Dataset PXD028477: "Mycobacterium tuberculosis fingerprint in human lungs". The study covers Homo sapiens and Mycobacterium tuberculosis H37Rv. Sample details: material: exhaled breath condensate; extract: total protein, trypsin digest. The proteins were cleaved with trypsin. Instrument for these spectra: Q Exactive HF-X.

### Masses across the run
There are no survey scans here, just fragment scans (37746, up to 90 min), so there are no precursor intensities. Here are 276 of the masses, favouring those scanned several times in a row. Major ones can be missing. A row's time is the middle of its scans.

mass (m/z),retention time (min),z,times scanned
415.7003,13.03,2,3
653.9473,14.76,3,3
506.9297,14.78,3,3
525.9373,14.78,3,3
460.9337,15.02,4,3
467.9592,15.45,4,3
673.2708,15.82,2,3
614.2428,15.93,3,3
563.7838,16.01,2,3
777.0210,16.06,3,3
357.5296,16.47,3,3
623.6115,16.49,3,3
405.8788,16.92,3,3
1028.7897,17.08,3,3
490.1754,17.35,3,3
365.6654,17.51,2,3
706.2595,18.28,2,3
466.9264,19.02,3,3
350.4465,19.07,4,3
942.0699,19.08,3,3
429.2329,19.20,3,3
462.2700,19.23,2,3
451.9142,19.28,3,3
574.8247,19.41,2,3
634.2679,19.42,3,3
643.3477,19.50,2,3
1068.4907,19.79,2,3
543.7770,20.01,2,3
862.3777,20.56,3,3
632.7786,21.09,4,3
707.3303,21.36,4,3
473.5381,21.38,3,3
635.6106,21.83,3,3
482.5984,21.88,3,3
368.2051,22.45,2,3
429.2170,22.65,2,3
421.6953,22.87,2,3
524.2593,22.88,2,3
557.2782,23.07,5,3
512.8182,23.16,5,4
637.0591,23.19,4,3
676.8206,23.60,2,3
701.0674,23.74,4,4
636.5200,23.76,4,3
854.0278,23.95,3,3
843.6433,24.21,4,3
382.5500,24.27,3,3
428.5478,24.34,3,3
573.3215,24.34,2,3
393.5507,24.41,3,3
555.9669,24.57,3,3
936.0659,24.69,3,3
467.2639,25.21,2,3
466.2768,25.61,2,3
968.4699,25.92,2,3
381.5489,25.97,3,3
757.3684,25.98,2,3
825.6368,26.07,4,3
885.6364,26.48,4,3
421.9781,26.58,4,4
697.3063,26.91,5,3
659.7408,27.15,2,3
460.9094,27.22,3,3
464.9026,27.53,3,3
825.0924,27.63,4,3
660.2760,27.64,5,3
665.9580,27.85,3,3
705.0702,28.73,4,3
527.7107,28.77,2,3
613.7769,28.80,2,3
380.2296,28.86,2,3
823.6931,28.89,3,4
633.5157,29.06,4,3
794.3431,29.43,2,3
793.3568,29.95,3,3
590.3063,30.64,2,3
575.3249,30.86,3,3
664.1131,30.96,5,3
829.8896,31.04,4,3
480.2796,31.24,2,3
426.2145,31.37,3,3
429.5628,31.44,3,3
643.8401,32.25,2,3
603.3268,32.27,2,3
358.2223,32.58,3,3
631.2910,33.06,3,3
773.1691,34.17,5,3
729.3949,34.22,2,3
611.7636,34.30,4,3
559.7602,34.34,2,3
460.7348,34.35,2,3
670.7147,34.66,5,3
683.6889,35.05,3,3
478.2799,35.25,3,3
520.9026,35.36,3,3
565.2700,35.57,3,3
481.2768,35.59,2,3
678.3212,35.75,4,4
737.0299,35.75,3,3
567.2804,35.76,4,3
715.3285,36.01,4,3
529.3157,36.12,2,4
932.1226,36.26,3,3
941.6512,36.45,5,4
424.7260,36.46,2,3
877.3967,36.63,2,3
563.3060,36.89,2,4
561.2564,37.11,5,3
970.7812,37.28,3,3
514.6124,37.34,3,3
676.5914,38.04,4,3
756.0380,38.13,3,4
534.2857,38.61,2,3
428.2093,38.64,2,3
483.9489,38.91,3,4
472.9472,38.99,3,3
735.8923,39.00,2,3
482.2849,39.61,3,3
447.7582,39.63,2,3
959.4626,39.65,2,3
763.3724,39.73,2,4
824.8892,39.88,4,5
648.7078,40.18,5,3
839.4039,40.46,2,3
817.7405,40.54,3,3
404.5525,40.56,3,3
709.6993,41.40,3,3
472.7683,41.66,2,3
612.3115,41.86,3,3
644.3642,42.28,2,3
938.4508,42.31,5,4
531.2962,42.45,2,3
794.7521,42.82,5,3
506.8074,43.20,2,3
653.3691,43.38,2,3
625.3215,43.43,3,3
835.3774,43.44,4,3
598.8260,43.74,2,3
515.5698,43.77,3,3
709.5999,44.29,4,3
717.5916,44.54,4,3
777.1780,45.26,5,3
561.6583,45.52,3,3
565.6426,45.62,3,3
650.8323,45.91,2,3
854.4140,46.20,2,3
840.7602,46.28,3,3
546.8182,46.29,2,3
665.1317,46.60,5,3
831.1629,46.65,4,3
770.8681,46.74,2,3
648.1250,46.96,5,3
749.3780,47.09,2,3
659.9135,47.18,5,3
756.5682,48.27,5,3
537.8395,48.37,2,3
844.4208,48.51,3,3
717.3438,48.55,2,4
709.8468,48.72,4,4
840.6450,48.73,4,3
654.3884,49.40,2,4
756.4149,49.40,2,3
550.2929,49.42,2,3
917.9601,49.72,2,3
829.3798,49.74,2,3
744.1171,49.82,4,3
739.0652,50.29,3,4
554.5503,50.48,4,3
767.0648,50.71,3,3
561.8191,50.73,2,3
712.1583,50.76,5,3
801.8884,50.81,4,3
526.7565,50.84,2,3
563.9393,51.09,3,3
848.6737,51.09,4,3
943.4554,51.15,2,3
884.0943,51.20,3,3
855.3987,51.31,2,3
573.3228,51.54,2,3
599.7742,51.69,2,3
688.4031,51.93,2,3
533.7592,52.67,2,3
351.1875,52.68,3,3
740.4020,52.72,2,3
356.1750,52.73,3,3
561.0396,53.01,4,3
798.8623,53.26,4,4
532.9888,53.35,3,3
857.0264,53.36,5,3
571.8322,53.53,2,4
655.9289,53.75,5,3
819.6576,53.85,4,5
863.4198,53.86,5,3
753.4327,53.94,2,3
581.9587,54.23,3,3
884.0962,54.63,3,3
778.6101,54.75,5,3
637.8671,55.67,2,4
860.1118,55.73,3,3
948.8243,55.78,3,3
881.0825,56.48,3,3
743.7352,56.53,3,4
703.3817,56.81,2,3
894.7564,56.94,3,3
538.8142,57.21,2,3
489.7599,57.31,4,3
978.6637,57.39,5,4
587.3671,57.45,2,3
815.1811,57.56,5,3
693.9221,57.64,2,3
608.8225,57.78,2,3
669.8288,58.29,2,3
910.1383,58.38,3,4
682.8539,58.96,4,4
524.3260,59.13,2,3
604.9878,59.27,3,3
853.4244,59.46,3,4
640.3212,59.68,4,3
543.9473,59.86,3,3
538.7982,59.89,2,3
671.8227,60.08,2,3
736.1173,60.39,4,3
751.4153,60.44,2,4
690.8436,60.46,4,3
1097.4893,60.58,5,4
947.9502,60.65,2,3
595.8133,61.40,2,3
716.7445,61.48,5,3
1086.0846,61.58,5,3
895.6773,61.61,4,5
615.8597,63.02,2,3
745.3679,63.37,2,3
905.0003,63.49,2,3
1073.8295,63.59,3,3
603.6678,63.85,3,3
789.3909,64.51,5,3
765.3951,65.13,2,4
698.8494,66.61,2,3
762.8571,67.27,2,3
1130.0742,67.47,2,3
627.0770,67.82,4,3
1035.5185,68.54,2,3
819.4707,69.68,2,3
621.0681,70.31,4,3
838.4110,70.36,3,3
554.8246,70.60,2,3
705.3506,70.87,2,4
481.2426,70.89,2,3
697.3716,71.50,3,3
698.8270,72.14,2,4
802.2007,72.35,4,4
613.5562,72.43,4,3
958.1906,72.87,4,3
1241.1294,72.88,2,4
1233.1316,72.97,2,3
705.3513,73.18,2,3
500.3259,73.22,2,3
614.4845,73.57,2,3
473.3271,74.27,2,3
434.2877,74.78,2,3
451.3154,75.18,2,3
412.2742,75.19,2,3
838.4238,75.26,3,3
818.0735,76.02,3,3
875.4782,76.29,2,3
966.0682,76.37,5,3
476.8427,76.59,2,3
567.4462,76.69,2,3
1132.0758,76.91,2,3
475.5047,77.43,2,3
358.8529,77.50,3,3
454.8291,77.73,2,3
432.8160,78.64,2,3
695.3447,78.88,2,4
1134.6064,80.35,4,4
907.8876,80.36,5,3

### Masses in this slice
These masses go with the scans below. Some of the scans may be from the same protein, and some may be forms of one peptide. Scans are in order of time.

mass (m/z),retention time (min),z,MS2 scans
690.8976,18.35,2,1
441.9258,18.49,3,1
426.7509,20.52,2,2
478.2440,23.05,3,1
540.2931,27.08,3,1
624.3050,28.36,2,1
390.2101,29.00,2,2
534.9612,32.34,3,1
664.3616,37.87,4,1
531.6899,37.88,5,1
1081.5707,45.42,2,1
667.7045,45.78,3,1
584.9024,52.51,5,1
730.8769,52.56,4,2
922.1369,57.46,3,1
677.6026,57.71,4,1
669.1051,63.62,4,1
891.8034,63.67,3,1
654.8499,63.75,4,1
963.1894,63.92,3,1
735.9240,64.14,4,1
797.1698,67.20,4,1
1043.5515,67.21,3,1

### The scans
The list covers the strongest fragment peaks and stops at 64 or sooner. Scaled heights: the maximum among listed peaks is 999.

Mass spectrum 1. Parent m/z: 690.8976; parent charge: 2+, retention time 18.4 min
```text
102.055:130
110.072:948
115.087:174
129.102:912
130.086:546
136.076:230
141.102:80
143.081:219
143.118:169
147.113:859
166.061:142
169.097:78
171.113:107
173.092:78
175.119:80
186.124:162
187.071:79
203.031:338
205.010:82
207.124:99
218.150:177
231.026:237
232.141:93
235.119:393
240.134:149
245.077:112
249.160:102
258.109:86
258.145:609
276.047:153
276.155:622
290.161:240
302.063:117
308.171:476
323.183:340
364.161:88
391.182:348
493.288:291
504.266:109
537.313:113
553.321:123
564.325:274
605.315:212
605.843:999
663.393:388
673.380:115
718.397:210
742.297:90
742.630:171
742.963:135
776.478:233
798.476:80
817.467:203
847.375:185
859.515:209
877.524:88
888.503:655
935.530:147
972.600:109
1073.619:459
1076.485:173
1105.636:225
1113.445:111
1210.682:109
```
Marked peaks: 147.113 y1 | 276.155 y2 | 391.182 y3 | 504.266 y4 | 605.315 y5 | 718.397 y6 | 817.467 y7 | 888.503 y8 | 1073.619 y9 | 537.313 y9^2 | 1210.682 y10 | 605.843 y10^2 | 171.113 b2 | 308.171 b3 | 493.288 b4 | 564.325 b5 | 663.393 b6 | 776.478 b7 | 877.524 b8 | 1105.636 b10 | 553.321 b10^2 | 129.102 y1-H2O | 130.086 y1-NH3 | 258.145 y2-H2O | 290.161 b3-H2O | 859.515 b8-H2O | 972.600 b9-H2O | 143.118 a2 | 245.077 internal-DE | 323.183 internal-HK(cam) | 102.055 imm. E | 110.072 imm. H
Putative peptide: AVHK(cam)AVLTIDEK
Estimated confidence: highly likely, 90%
Not ruled out: none

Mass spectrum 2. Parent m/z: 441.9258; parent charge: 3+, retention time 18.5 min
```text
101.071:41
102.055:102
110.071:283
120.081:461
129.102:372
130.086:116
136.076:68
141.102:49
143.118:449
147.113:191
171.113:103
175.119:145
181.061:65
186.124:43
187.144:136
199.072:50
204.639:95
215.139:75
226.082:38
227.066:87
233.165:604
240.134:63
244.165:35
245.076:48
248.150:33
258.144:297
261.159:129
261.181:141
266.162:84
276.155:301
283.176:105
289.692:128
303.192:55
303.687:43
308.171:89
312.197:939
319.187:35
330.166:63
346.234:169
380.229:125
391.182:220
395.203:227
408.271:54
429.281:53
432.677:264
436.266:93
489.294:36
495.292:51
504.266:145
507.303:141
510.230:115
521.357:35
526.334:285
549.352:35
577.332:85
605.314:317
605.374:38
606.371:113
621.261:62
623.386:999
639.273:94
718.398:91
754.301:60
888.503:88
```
Compared with scan 1, the neutral mass is about 57.03 Da lighter. Recurring here: that scan's b3, y1, y2, y3, y4, y5, y6 and y8. Shifted by that mass, divided by the ion's charge: scan 1's b4 to 436.266, b5 to 507.303, b6 to 606.371, y10^2 to 577.332.
Marked peaks: 147.113 y1 | 276.155 y2 | 391.182 y3 | 504.266 y4 | 605.314 y5 | 718.398 y6 | 888.503 y8 | 577.332 y10^2 | 171.113 b2 | 308.171 b3 | 436.266 b4 | 507.303 b5 | 606.371 b6 | 303.687 b6^2 | 129.102 y1-H2O | 130.086 y1-NH3 | 258.144 y2-H2O | 489.294 b5-H2O | 143.118 a2 | 408.271 a4 | 330.166 internal-TID | 102.055 imm. E | 110.071 imm. H
Putative peptide: AVHKAVLTIDEK
Estimated confidence: almost certain, 99%
Not ruled out: none

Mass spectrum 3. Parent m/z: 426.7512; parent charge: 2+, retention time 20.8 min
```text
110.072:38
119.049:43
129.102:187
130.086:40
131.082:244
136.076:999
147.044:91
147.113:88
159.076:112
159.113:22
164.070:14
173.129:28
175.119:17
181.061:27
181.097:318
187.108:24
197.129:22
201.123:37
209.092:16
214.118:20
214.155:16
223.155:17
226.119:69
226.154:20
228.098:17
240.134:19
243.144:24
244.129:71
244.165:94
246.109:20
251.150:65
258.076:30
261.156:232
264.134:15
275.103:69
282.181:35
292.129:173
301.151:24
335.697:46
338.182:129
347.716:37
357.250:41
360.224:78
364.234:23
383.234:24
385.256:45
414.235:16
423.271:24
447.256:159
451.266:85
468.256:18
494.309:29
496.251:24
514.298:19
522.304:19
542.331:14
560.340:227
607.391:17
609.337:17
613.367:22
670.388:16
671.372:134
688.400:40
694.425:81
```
Marked peaks: 147.113 y1 | 244.165 y2 | 357.250 y3 | 494.309 y4 | 607.391 y5 | 694.425 y6 | 347.716 y6^2 | 383.234 y7^2 | 159.076 b2 | 246.109 b3 | 496.251 b5 | 609.337 b6 | 129.102 y1-H2O | 130.086 y1-NH3 | 226.154 y2-H2O | 228.098 b3-H2O | 131.082 a2 | 468.256 a5 | 110.072 imm. H
Putative peptide: SASLHLPK
Estimated confidence: almost certain, 99%
Not ruled out: none
Likely interfering peptide: YQISVNK, 2+, precursor 426.24. Ions: 261.156 y2 | 292.129 b2 | 360.224 y3 | 447.256 y4 | 560.340 y5 | 688.400 y6

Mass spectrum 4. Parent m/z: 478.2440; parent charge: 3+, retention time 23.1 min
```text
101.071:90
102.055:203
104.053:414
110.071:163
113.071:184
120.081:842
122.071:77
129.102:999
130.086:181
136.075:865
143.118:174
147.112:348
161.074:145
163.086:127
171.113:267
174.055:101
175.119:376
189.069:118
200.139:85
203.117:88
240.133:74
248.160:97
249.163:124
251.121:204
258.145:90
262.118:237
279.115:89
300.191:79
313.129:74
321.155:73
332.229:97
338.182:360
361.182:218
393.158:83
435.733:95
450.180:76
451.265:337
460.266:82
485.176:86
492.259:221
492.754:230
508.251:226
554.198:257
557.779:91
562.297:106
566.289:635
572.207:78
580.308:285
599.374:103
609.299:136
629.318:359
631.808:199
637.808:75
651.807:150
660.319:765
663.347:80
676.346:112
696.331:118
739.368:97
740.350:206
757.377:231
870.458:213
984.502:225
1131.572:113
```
Marked peaks: 147.112 y1 | 332.229 y2 | 492.259 y3 | 629.318 y4 | 757.377 y5 | 870.458 y6 | 435.733 y6^2 | 984.502 y7 | 492.754 y7^2 | 1131.572 y8 | 566.289 y8^2 | 631.808 y9^2 | 660.319 y10^2 | 171.113 b2 | 676.346 b6 | 129.102 y1-H2O | 130.086 y1-NH3 | 740.350 y5-NH3 | 557.779 y8-NH3^2 | 651.807 y10-NH3^2 | 143.118 a2 | 161.074 internal-GM-CO | 189.069 internal-GM | 251.121 internal-MF-CO | 262.118 internal-FN | 279.115 internal-MF | 393.158 internal-MFN | 450.180 internal-GMFN | 101.071 imm. Q | 104.053 imm. M | 110.071 imm. H | 120.081 imm. F
Putative peptide: LGMFNIQHC(cam)K(cam)K
Estimated confidence: highly likely, 90%
Not ruled out: none

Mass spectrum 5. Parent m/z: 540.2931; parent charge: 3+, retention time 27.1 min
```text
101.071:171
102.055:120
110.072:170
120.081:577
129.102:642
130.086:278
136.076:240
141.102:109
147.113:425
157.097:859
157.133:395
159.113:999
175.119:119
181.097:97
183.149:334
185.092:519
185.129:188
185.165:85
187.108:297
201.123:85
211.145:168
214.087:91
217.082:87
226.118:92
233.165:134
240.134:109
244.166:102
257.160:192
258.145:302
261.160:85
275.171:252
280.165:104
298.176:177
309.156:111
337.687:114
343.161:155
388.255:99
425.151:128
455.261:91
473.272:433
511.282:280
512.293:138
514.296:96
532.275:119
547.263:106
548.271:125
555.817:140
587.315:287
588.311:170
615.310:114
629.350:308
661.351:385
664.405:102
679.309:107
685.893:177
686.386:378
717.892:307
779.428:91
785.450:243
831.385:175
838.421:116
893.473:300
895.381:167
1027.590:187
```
Marked peaks: 147.113 y1 | 275.171 y2 | 473.272 y4 | 587.315 y5 | 686.386 y6 | 785.450 y7 | 1027.590 y9 | 514.296 y9^2 | 661.351 y11^2 | 717.892 y12^2 | 511.282 y13^3 | 185.092 b2 | 298.176 b3 | 129.102 y1-H2O | 130.086 y1-NH3 | 257.160 y2-H2O | 258.145 y2-NH3 | 455.261 y4-H2O | 629.350 y11-CH4SO^2 | 685.893 y12-CH4SO^2 | 280.165 b3-H2O | 157.097 a2 | 183.149 internal-PL-CO | 211.145 internal-PL | 233.165 internal-LF-CO | 261.160 internal-LF | 101.071 imm. Q | 120.081 imm. F
Putative peptide: SPLFM(ox)GK(cam)VVNPTQK
Estimated confidence: more likely than not, 75%
Not ruled out: none

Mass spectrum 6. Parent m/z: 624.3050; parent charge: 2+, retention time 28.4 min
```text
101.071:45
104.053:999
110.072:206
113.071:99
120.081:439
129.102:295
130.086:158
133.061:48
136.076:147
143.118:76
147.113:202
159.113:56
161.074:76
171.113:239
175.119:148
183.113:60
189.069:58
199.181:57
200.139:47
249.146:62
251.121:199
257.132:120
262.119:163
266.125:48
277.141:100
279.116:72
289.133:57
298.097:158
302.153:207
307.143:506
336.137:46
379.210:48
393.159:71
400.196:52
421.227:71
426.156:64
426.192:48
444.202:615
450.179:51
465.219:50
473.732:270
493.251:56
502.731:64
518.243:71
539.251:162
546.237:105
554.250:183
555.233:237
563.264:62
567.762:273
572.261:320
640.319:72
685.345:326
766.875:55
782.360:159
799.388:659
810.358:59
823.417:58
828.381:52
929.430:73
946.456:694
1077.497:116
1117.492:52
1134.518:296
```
Compared with scan 4, the neutral mass is about 185.11 Da lighter. Shared peaks include that scan's b2 and y1. Shifted by that mass: scan 4's y3 to 307.143 (y2 here), y4 to 444.202 (y3 here), y5 to 572.261 (y4 here), y6 to 685.345 (y5 here), y7 to 799.388 (y6 here).
Marked peaks: 147.113 y1 | 307.143 y2 | 444.202 y3 | 572.261 y4 | 685.345 y5 | 799.388 y6 | 400.196 y6^2 | 946.456 y7 | 473.732 y7^2 | 1077.497 y8 | 539.251 y8^2 | 1134.518 y9 | 567.762 y9^2 | 171.113 b2 | 302.153 b3 | 563.264 b5 | 129.102 y1-H2O | 130.086 y1-NH3 | 289.133 y2-H2O | 426.192 y3-H2O | 554.250 y4-H2O | 555.233 y4-NH3 | 782.360 y6-NH3 | 929.430 y7-NH3 | 465.219 y7-NH3^2 | 1117.492 y9-NH3 | 546.237 b5-NH3 | 143.118 a2 | 161.074 internal-GM-CO | 189.069 internal-GM | 251.121 internal-MF-CO | 262.119 internal-FN | 266.125 internal-QH | 279.116 internal-MF | 298.097 internal-HC(cam) | 336.137 internal-GMF | 379.210 internal-IQH | 393.159 internal-MFN | 426.156 internal-QHC(cam) | 450.179 internal-GMFN | 493.251 internal-NIQH | 101.071 imm. Q | 104.053 imm. M | 110.072 imm. H | 120.081 imm. F
Putative peptide: LGMFNIQHC(cam)K
Estimated confidence: almost certain, 99%
Not ruled out: none

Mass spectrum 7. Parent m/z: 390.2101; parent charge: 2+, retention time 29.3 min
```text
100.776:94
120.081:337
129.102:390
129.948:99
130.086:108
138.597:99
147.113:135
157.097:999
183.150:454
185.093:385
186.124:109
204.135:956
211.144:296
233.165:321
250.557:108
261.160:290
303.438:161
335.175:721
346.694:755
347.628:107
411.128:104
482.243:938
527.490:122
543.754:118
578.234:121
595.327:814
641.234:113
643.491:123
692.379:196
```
Marked peaks: 147.113 y1 | 204.135 y2 | 335.175 y3 | 482.243 y4 | 595.327 y5 | 692.379 y6 | 346.694 y6^2 | 185.093 b2 | 129.102 y1-H2O | 130.086 y1-NH3 | 186.124 y2-H2O | 157.097 a2 | 183.150 internal-PL-CO | 211.144 internal-PL | 233.165 internal-LF-CO | 261.160 internal-LF | 120.081 imm. F
Putative peptide: SPLFMGK
Estimated confidence: almost certain, 99%
Not ruled out: none

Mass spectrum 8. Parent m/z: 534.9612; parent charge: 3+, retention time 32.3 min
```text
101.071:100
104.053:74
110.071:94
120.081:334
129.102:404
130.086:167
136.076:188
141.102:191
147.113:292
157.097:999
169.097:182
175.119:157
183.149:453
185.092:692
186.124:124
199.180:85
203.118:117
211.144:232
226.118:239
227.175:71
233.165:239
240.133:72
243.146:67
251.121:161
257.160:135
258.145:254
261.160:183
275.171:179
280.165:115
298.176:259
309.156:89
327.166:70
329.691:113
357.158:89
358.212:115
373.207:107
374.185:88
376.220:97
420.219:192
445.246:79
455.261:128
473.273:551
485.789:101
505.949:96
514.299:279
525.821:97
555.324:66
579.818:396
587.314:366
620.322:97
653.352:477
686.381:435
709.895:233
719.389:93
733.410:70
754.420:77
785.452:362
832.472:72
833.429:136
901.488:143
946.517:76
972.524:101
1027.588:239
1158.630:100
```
Relative to scan 7, the neutral mass is about 823.46 Da heavier. The peaks in common include that scan's b2 and y1. Moved by the same mass: scan 7's y2 to 1027.588 (y9 here), y3 to 1158.630 (y10 here).
Marked peaks: 147.113 y1 | 275.171 y2 | 376.220 y3 | 473.273 y4 | 587.314 y5 | 686.381 y6 | 785.452 y7 | 485.789 y8^2 | 1027.588 y9 | 514.299 y9^2 | 1158.630 y10 | 579.818 y10^2 | 653.352 y11^2 | 709.895 y12^2 | 505.949 y13^3 | 185.092 b2 | 298.176 b3 | 445.246 b4 | 129.102 y1-H2O | 130.086 y1-NH3 | 257.160 y2-H2O | 258.145 y2-NH3 | 358.212 y3-H2O | 455.261 y4-H2O | 280.165 b3-H2O | 157.097 a2 | 183.149 internal-PL-CO | 211.144 internal-PL | 233.165 internal-LF-CO | 243.146 internal-GK(cam) | 261.160 internal-LF | 309.156 internal-PTQ-H2O | 327.166 internal-PTQ | 374.185 internal-MGK(cam) | 101.071 imm. Q | 104.053 imm. M | 120.081 imm. F
Putative peptide: SPLFMGK(cam)VVNPTQK
Estimated confidence: highly likely, 90%
Not ruled out: none

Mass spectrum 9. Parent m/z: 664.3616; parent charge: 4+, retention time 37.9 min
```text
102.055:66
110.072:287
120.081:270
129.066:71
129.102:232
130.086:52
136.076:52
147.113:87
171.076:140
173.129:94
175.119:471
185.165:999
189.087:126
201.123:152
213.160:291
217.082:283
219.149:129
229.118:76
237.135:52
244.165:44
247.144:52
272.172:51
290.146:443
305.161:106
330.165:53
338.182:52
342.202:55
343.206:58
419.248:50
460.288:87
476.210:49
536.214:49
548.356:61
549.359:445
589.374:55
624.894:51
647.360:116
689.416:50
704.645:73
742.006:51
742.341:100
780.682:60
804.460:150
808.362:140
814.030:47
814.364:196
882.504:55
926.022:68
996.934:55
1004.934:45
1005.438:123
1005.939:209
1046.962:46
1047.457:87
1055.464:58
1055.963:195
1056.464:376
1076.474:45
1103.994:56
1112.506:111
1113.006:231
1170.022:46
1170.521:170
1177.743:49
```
Marked peaks: 147.113 y1 | 1177.743 y10 | 589.374 y10^2 | 624.894 y11^2 | 689.416 y12^2 | 804.460 y14^2 | 882.504 y16^2 | 926.022 y17^2 | 247.144 b2 | 129.102 y1-H2O | 130.086 y1-NH3 | 219.149 a2 | 102.055 imm. E | 110.072 imm. H | 120.081 imm. F
Putative peptide: VFSNGADLSGVTEEAPLK(cam)LSKAVHK
Estimated confidence: less likely, 15%
Not ruled out: VFSNGADLSGVTEEAPLKLSK(cam)AVHK (less likely, 15%)
The fragments leave the site open.

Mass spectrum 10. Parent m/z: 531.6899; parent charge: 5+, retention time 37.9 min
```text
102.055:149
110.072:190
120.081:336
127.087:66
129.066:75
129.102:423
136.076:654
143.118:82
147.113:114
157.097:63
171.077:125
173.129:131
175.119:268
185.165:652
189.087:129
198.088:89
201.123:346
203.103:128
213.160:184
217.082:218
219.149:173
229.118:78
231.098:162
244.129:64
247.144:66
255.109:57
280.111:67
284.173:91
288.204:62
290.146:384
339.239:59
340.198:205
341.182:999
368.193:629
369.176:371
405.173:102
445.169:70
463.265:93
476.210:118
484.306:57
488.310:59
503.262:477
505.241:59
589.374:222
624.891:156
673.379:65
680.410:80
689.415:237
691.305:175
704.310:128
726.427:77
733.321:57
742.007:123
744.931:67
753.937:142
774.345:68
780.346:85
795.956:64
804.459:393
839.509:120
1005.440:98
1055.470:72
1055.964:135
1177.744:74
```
Marked peaks: 147.113 y1 | 284.173 y2 | 726.427 y6 | 839.509 y7 | 484.306 y8^2 | 1177.744 y10 | 589.374 y10^2 | 624.891 y11^2 | 689.415 y12^2 | 753.937 y13^2 | 804.459 y14^2 | 247.144 b2 | 505.241 b5 | 691.305 b7 | 129.102 y1-H2O | 680.410 y12-H2O^2 | 744.931 y13-H2O^2 | 219.149 a2 | 244.129 internal-SGV | 339.239 internal-PLK | 102.055 imm. E | 110.072 imm. H | 120.081 imm. F
Putative peptide: VFSNGADLSGVTEEAPLKLSK(cam)AVHK
Estimated confidence: more likely than not, 70%
Not ruled out: none

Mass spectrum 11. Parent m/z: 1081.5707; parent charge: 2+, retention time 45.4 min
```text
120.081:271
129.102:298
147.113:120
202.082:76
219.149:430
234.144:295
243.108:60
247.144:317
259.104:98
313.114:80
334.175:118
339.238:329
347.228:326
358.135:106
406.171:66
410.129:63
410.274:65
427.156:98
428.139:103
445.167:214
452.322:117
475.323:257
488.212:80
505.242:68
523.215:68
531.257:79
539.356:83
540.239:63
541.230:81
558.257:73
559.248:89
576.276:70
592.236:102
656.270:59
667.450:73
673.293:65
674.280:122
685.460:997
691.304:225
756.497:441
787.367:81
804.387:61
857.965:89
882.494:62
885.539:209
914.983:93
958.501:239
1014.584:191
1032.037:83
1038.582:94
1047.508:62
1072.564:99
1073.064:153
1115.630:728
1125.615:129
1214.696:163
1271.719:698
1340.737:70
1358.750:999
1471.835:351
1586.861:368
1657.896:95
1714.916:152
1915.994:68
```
Marked peaks: 147.113 y1 | 234.144 y2 | 347.228 y3 | 475.323 y4 | 685.460 y6 | 756.497 y7 | 885.539 y8 | 1014.584 y9 | 1115.630 y10 | 1214.696 y11 | 1271.719 y12 | 1358.750 y13 | 1471.835 y14 | 1586.861 y15 | 1657.896 y16 | 1714.916 y17 | 857.965 y17^2 | 914.983 y18^2 | 1915.994 y19 | 958.501 y19^2 | 1032.037 y20^2 | 247.144 b2 | 334.175 b3 | 505.242 b5 | 576.276 b6 | 691.304 b7 | 804.387 b8 | 1047.508 b11 | 129.102 y1-H2O | 667.450 y6-H2O | 1340.737 y13-H2O | 488.212 b5-NH3 | 559.248 b6-NH3 | 673.293 b7-H2O | 674.280 b7-NH3 | 787.367 b8-NH3 | 219.149 a2 | 1072.564 parent-H2O^2 | 1073.064 parent-NH3^2 | 202.082 internal-SN | 243.108 internal-NGA | 259.104 internal-SNG | 339.238 internal-PLK | 358.135 internal-NGAD | 406.171 internal-FSNG | 410.274 internal-APLK | 452.322 internal-PLKL | 539.356 internal-PLKLS | 120.081 imm. F
Putative peptide: VFSNGADLSGVTEEAPLKLSK
Estimated confidence: almost certain, 99%
Not ruled out: none

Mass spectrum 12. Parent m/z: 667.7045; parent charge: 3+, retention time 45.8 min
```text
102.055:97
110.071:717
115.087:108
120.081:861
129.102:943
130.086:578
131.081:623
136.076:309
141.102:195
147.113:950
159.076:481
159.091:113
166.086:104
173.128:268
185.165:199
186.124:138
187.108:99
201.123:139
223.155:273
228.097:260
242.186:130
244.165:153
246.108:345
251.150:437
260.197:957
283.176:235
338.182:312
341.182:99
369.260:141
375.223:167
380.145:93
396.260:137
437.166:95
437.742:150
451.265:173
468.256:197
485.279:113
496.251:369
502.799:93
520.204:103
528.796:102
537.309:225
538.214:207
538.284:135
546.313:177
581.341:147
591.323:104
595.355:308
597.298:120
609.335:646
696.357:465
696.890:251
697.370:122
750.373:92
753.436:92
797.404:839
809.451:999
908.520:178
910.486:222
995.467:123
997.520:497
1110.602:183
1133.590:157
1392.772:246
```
Relative to scan 3, this peptide measures about 1148.60 Da heavier. The peaks in common include scan 3's b2, b3, b5, b6 and y1. Moved by the same mass: that scan's y2 to 1392.772 (y12 here).
Marked peaks: 147.113 y1 | 260.197 y2 | 375.223 y3 | 538.284 y4 | 696.357 y6 | 797.404 y7 | 910.486 y8 | 997.520 y9 | 1110.602 y10 | 1392.772 y12 | 696.890 y12^2 | 753.436 y13^2 | 159.076 b2 | 246.108 b3 | 496.251 b5 | 609.335 b6 | 502.799 b9^2 | 546.313 b10^2 | 129.102 y1-H2O | 130.086 y1-NH3 | 242.186 y2-H2O | 228.097 b3-H2O | 341.182 b4-H2O | 591.323 b6-H2O | 437.742 b8-NH3^2 | 537.309 b10-H2O^2 | 131.081 a2 | 468.256 a5 | 581.341 a6 | 173.128 internal-SL-CO | 201.123 internal-SL | 223.155 internal-LH-CO | 251.150 internal-LH | 283.176 internal-PK(cam) | 338.182 internal-SLH | 380.145 internal-TYD | 396.260 internal-LPK(cam) | 437.166 internal-GTYD | 451.265 internal-SLHL | 110.071 imm. H | 136.076 imm. Y
Putative peptide: SASLHLPK(cam)LSITGTYDLK
Estimated confidence: more likely than not, 75%
Not ruled out: none

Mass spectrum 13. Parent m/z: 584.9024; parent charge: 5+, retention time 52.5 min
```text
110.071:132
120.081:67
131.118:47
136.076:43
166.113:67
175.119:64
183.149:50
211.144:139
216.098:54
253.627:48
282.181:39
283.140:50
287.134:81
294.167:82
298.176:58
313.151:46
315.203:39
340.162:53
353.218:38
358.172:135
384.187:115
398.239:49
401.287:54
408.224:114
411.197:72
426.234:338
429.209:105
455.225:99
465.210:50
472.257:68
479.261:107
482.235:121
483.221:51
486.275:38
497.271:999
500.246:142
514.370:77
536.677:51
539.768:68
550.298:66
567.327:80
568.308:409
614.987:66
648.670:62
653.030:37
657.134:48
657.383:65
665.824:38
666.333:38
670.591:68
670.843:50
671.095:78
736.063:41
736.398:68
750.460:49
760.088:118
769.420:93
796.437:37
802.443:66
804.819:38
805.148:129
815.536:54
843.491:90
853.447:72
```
Marked peaks: 175.119 y1 | 166.113 y2^2 | 539.768 y8^2 | 853.447 y13^2 | 648.670 y15^3 | 536.677 y21^5 | 665.824 b11^2 | 110.071 imm. H | 120.081 imm. F
Putative peptide: LQHLENELTHDIITK(cam)FLENEDRR
Estimated confidence: less likely, 35%
Not ruled out: none

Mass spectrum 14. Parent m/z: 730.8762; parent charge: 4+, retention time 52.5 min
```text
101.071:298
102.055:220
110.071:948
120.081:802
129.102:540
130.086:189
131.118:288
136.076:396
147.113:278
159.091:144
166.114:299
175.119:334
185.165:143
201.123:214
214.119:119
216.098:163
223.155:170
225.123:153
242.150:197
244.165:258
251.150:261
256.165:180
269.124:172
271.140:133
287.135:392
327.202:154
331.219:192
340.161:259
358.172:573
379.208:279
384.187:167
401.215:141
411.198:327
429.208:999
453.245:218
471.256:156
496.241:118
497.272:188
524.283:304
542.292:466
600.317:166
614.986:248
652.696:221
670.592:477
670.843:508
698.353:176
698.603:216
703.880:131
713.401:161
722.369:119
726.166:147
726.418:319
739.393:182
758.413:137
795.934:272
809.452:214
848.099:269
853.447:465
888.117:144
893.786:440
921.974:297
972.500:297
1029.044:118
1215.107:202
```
Marked peaks: 175.119 y1 | 331.219 y2 | 166.114 y2^2 | 739.393 y11^2 | 795.934 y12^2 | 853.447 y13^2 | 972.500 y15^2 | 1029.044 y16^2 | 1215.107 y19^2 | 848.099 y20^3 | 893.786 y21^3 | 670.592 y21^4 | 242.150 b2 | 379.208 b3 | 722.369 b12^2 | 225.123 b2-NH3 | 101.071 imm. Q | 102.055 imm. E | 110.071 imm. H | 120.081 imm. F | 670.843 y21^4 iso1
Putative peptide: LQHLENELTHDIITK(cam)FLENEDRR
Estimated confidence: about even, 55%
Not ruled out: none

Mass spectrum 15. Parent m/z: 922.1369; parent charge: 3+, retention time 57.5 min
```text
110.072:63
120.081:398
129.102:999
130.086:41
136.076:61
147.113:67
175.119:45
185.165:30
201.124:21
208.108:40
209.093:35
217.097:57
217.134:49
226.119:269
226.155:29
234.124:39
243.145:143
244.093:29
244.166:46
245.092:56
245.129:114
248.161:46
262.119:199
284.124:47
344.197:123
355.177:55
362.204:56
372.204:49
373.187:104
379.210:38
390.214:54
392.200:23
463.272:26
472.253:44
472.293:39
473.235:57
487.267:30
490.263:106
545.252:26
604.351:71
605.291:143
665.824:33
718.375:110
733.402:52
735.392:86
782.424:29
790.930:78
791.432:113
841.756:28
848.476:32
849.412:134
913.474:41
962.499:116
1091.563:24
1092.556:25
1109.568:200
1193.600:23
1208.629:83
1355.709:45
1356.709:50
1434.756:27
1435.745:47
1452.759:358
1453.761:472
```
Marked peaks: no assignments
Putative peptide: not identified

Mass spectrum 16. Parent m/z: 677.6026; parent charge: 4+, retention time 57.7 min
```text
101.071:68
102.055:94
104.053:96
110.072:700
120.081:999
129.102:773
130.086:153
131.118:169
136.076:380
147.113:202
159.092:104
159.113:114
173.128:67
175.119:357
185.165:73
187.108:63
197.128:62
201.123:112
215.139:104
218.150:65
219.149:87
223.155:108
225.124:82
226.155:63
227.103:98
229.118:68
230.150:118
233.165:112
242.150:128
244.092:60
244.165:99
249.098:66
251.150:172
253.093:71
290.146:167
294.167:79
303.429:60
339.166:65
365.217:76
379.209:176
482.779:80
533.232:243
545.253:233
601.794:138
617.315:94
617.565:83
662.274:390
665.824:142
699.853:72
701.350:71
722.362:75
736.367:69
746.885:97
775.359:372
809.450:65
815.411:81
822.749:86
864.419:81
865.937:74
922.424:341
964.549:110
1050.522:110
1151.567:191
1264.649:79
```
Marked peaks: 175.119 y1 | 290.146 y2 | 533.232 y4 | 662.274 y5 | 775.359 y6 | 922.424 y7 | 1050.522 y8 | 1151.567 y9 | 1264.649 y10 | 746.885 y12^2 | 815.411 y13^2 | 865.937 y14^2 | 822.749 y20^3 | 617.315 y20^4 | 242.150 b2 | 379.209 b3 | 864.419 b7 | 665.824 b11^2 | 722.362 b12^2 | 225.124 b2-NH3 | 197.128 internal-LT-H2O | 201.123 internal-DI-CO | 215.139 internal-LT | 223.155 internal-HL-CO | 229.118 internal-DI | 230.150 internal-TK | 244.092 internal-EN | 251.150 internal-HL | 253.093 internal-HD | 101.071 imm. Q | 102.055 imm. E | 110.072 imm. H | 120.081 imm. F | 617.565 y20^4 iso1
Putative peptide: LQHLENELTHDIITKFLENEDR
Estimated confidence: highly likely, 90%
Not ruled out: none

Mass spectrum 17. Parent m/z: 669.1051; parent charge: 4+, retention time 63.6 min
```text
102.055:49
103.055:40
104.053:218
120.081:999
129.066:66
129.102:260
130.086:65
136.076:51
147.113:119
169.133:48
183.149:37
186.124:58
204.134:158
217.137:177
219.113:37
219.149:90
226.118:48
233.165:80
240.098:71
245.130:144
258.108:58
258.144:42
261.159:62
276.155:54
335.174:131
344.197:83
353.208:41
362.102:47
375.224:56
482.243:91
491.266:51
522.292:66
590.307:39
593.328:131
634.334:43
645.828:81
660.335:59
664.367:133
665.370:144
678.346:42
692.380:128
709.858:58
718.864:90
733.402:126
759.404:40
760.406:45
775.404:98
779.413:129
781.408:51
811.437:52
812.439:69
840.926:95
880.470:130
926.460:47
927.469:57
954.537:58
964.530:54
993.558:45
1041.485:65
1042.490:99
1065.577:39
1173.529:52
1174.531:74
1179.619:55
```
Relative to scan 7, the neutral mass is about 1893.99 Da heavier. Shared peaks include that scan's y1, y2, y3, y4 and y6.
Marked peaks: 147.113 y1 | 204.134 y2 | 335.174 y3 | 482.243 y4 | 692.380 y6 | 779.413 y7 | 964.530 y8 | 1065.577 y9 | 1179.619 y10 | 590.307 y10^2 | 718.864 y12^2 | 775.404 y13^2 | 840.926 y14^2 | 634.334 b5 | 733.402 b6 | 880.470 b7 | 993.558 b8 | 129.102 y1-H2O | 130.086 y1-NH3 | 186.124 y2-H2O | 645.828 y11-NH3^2 | 709.858 y12-H2O^2 | 233.165 internal-FL-CO | 240.098 internal-EQ-H2O | 245.130 internal-PF | 258.108 internal-EQ | 261.159 internal-FL | 344.197 internal-PFV | 491.266 internal-PFVF | 102.055 imm. E | 104.053 imm. M | 120.081 imm. F
Putative peptide: FNKPFVFLMIEQNTK(cam)SPLFMGK
Estimated confidence: highly likely, 90%
Not ruled out: none

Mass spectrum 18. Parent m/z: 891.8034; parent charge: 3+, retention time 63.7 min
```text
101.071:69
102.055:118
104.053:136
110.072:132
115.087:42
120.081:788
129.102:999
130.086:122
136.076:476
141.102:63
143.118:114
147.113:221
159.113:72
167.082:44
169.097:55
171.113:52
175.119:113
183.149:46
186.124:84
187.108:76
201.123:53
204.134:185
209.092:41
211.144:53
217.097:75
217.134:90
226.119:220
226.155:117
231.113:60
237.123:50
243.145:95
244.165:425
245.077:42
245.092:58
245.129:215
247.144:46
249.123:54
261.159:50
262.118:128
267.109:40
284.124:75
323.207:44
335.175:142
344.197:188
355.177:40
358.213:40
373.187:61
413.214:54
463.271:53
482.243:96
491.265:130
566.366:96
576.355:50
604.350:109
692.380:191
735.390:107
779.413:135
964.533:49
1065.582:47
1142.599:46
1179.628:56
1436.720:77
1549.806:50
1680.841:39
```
The same neutral mass as scan 17, at another charge and at about the same time. Shared peaks include scan 17's y2, y3, y4, y6, y7, y8, y9 and y10.
Marked peaks: 147.113 y1 | 204.134 y2 | 335.175 y3 | 482.243 y4 | 692.380 y6 | 779.413 y7 | 964.533 y8 | 1065.582 y9 | 1179.628 y10 | 1436.720 y12 | 1549.806 y13 | 1680.841 y14 | 1142.599 y19^2 | 262.118 b2 | 129.102 y1-H2O | 130.086 y1-NH3 | 186.124 y2-H2O | 187.108 y2-NH3 | 245.092 b2-NH3 | 373.187 b3-NH3 | 344.197 internal-PFV | 358.213 internal-PLF | 491.265 internal-PFVF | 604.350 internal-PFVFL | 735.390 internal-PFVFLM | 101.071 imm. Q | 102.055 imm. E | 104.053 imm. M | 120.081 imm. F
Putative peptide: FNKPFVFLMIEQNTK(cam)SPLFMGK
Estimated confidence: highly likely, 90%
Not ruled out: none

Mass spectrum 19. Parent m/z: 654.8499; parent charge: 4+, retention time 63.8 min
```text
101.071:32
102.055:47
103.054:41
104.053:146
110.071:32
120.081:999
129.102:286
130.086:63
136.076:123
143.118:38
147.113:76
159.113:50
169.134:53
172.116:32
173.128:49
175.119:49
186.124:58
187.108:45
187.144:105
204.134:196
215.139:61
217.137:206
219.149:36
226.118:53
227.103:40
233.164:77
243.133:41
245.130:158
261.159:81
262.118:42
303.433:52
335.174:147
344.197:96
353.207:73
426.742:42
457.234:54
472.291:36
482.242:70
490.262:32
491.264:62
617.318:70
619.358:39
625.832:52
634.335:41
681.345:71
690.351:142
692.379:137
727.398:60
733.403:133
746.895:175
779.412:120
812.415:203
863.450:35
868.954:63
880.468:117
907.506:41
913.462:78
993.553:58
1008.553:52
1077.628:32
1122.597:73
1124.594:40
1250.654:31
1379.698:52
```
Compared with scan 18, this peptide measures about 57.02 Da lighter. The peaks in common include scan 18's b2, y1, y2, y3, y4, y6 and y7. Shifted by that mass: that scan's y8 to 907.506, y9 to 1008.553, y10 to 1122.597, y12 to 1379.698.
Marked peaks: 147.113 y1 | 204.134 y2 | 335.174 y3 | 482.242 y4 | 692.379 y6 | 779.412 y7 | 907.506 y8 | 1008.553 y9 | 1122.597 y10 | 1250.654 y11 | 625.832 y11^2 | 1379.698 y12 | 690.351 y12^2 | 746.895 y13^2 | 812.415 y14^2 | 868.954 y15^2 | 262.118 b2 | 634.335 b5 | 733.403 b6 | 880.468 b7 | 993.553 b8 | 1124.594 b9 | 129.102 y1-H2O | 130.086 y1-NH3 | 186.124 y2-H2O | 187.108 y2-NH3 | 681.345 y12-H2O^2 | 863.450 b7-NH3 | 215.139 internal-IE-CO | 233.164 internal-FL-CO | 243.133 internal-IE | 245.130 internal-PF | 261.159 internal-FL | 344.197 internal-PFV | 472.291 internal-KPFV | 491.264 internal-PFVF | 101.071 imm. Q | 102.055 imm. E | 104.053 imm. M | 120.081 imm. F
Putative peptide: FNKPFVFLMIEQNTKSPLFMGK
Estimated confidence: almost certain, 99%
Not ruled out: none

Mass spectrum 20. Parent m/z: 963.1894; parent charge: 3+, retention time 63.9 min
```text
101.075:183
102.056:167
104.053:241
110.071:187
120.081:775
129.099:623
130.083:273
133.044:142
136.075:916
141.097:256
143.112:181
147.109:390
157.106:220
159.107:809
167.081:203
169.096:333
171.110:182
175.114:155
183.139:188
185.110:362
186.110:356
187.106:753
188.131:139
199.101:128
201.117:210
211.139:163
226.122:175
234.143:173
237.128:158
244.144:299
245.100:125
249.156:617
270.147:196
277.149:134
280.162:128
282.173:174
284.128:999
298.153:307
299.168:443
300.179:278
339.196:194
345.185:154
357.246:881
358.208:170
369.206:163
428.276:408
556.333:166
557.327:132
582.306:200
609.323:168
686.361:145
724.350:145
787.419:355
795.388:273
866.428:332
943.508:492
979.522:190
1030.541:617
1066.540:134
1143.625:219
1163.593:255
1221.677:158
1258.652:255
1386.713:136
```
Marked peaks: 357.246 y3 | 557.327 y5 | 787.419 y7 | 943.508 y9 | 1030.541 y10 | 1143.625 y11 | 1258.652 y12 | 1386.713 y14 | 187.106 b2 | 169.096 b2-H2O | 102.056 imm. E | 120.081 imm. F
Putative peptide: SVLGQLGITK(cam)VFSNGADLSGVTEEAPLK
Estimated confidence: less likely, 30%
Not ruled out: none

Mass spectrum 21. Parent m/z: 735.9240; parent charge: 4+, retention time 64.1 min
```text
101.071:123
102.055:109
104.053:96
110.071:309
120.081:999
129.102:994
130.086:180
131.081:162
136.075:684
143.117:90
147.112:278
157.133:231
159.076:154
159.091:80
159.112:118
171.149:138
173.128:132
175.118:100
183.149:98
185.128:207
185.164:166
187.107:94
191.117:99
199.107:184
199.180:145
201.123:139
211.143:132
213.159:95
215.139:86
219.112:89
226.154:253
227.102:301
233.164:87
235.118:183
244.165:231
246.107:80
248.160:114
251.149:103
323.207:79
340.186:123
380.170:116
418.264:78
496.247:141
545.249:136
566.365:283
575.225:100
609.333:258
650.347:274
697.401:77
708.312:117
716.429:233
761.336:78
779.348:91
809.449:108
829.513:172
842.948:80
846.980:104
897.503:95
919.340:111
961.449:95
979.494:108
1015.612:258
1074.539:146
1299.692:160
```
Against scan 3, this peptide measures about 2088.18 Da heavier. The peaks in common include scan 3's b2, b3, b5, b6 and y1.
Marked peaks: 147.112 y1 | 248.160 y2 | 418.264 y4 | 716.429 y7 | 829.513 y8 | 1015.612 y10 | 846.980 y16^2 | 897.503 y17^2 | 159.076 b2 | 246.107 b3 | 496.247 b5 | 609.333 b6 | 842.948 b16^2 | 129.102 y1-H2O | 130.086 y1-NH3 | 201.123 y4-NH3^2 | 131.081 a2 | 101.071 imm. Q | 110.071 imm. H | 136.075 imm. Y
Putative peptide: SASLHLPKLSITGTYDLKSVLGQLGITK
Estimated confidence: highly likely, 90%
Not ruled out: none

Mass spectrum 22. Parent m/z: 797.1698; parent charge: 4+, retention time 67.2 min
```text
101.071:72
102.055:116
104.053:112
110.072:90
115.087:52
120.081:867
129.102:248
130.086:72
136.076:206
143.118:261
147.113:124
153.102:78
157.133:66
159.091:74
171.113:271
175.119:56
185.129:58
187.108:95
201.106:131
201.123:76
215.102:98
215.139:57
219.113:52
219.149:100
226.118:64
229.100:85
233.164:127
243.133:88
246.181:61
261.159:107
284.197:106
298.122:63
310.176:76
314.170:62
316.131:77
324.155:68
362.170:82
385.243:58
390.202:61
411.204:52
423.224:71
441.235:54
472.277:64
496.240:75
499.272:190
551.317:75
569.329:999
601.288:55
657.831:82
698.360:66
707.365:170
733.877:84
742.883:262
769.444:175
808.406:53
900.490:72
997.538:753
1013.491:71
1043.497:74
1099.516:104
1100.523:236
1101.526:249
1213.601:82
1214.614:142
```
Marked peaks: 147.113 y1 | 246.181 y2 | 472.277 y4 | 569.329 y5 | 769.444 y7 | 900.490 y8 | 997.538 y9 | 499.272 y9^2 | 171.113 b2 | 284.197 b3 | 385.243 b4 | 1214.614 b11 | 707.365 b14^2 | 742.883 b15^2 | 808.406 b16^2 | 129.102 y1-H2O | 130.086 y1-NH3 | 551.317 y5-H2O | 153.102 b2-H2O | 698.360 b14-H2O^2 | 733.877 b15-H2O^2 | 143.118 a2 | 157.133 internal-AI-CO | 185.129 internal-AI | 201.106 internal-PM-CO | 201.123 internal-SI | 215.139 internal-LT | 229.100 internal-PM | 233.164 internal-FL-CO | 243.133 internal-LE | 261.159 internal-FL | 298.122 internal-PMS-H2O | 314.170 internal-LEA | 316.131 internal-PMS | 324.155 internal-PPE | 390.202 internal-FLE | 423.224 internal-PPEV | 102.055 imm. E | 104.053 imm. M | 120.081 imm. F
Putative peptide: AVLTIDEK(cam)GTEAAGAMFLEAIPMSIPPEVK
Estimated confidence: less likely, 30%
Not ruled out: none

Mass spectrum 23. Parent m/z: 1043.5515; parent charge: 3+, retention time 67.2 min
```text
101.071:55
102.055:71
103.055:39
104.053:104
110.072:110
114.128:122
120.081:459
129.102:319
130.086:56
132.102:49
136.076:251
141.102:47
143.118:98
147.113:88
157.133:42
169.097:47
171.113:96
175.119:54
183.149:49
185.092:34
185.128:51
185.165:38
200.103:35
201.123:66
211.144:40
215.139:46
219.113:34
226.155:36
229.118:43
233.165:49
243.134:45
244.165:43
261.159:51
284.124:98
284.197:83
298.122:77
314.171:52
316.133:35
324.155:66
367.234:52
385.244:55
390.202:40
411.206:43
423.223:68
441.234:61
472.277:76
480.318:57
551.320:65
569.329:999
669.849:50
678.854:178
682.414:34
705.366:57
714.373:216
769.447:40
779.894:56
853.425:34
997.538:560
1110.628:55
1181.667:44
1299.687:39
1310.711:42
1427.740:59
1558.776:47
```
Marked peaks: 147.113 y1 | 472.277 y4 | 569.329 y5 | 682.414 y6 | 769.447 y7 | 997.538 y9 | 1110.628 y10 | 1181.667 y11 | 1310.711 y12 | 171.113 b2 | 284.197 b3 | 385.244 b4 | 1299.687 b13 | 678.854 b14^2 | 1427.740 b15 | 714.373 b15^2 | 1558.776 b16 | 779.894 b16^2 | 853.425 b17^2 | 129.102 y1-H2O | 130.086 y1-NH3 | 551.320 y5-H2O | 367.234 b4-H2O | 480.318 b5-H2O | 669.849 b14-H2O^2 | 705.366 b15-H2O^2 | 143.118 a2 | 157.133 internal-AI-CO | 183.149 internal-IP-CO | 185.128 internal-AI | 200.103 internal-AAG | 201.123 internal-SI | 211.144 internal-IP | 215.139 internal-LT | 229.118 internal-ID | 233.165 internal-FL-CO | 243.134 internal-LE | 261.159 internal-FL | 298.122 internal-PMS-H2O | 314.171 internal-LEA | 316.133 internal-PMS | 324.155 internal-PPE | 390.202 internal-FLE | 423.223 internal-PPEV | 102.055 imm. E | 104.053 imm. M | 120.081 imm. F
Putative peptide: AVLTIDEKGTEAAGAMFLEAIPMSIPPEVK
Estimated confidence: almost certain, 99%
Not ruled out: none

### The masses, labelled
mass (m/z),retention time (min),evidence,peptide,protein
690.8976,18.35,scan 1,AVHK(cam)AVLTIDEK,SERPINA1
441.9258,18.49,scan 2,AVHKAVLTIDEK,SERPINA1
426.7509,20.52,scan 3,SASLHLPK,SERPINA1
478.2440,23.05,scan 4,LGMFNIQHC(cam)K(cam)K,SERPINA1
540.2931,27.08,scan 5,SPLFM(ox)GK(cam)VVNPTQK (uncertain),"SERPINA1, if the peptide is right"
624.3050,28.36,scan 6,LGMFNIQHC(cam)K,SERPINA1
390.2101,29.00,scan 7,SPLFMGK,SERPINA1
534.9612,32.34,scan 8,SPLFMGK(cam)VVNPTQK,SERPINA1
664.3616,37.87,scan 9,VFSNGADLSGVTEEAPLK(cam)LSKAVHK (only a guess),"SERPINA1, if the peptide is right"
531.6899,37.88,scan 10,VFSNGADLSGVTEEAPLKLSK(cam)AVHK (uncertain),"SERPINA1, if the peptide is right"
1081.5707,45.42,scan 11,VFSNGADLSGVTEEAPLKLSK,SERPINA1
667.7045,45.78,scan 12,SASLHLPK(cam)LSITGTYDLK (uncertain),"SERPINA1, if the peptide is right"
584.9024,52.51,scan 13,LQHLENELTHDIITK(cam)FLENEDRR (only a guess),"SERPINA1, if the peptide is right"
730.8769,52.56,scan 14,LQHLENELTHDIITK(cam)FLENEDRR (uncertain),"SERPINA1, if the peptide is right"
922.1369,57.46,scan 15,no label,-
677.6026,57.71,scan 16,LQHLENELTHDIITKFLENEDR,SERPINA1
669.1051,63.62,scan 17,FNKPFVFLMIEQNTK(cam)SPLFMGK,SERPINA1
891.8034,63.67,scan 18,FNKPFVFLMIEQNTK(cam)SPLFMGK,SERPINA1
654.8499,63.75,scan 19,FNKPFVFLMIEQNTKSPLFMGK,SERPINA1
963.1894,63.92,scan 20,SVLGQLGITK(cam)VFSNGADLSGVTEEAPLK (only a guess),"SERPINA1, if the peptide is right"
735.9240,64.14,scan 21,SASLHLPKLSITGTYDLKSVLGQLGITK,SERPINA1
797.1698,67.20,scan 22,AVLTIDEK(cam)GTEAAGAMFLEAIPMSIPPEVK (only a guess),"SERPINA1, if the peptide is right"
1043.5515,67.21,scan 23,AVLTIDEKGTEAAGAMFLEAIPMSIPPEVK,SERPINA1

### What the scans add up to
- Scans 1, 2, 3, 4, 6, 7, 8, 11, 16, 17, 18, 19, 21 and 23: 11 peptides of Alpha-1-antitrypsin (SERPINA1, P01009). These scans cover residues 248-258, 284-305 and 307-418 of its 418 residues. Scans 5, 9, 10, 12, 13, 14, 20 and 22 may belong here too.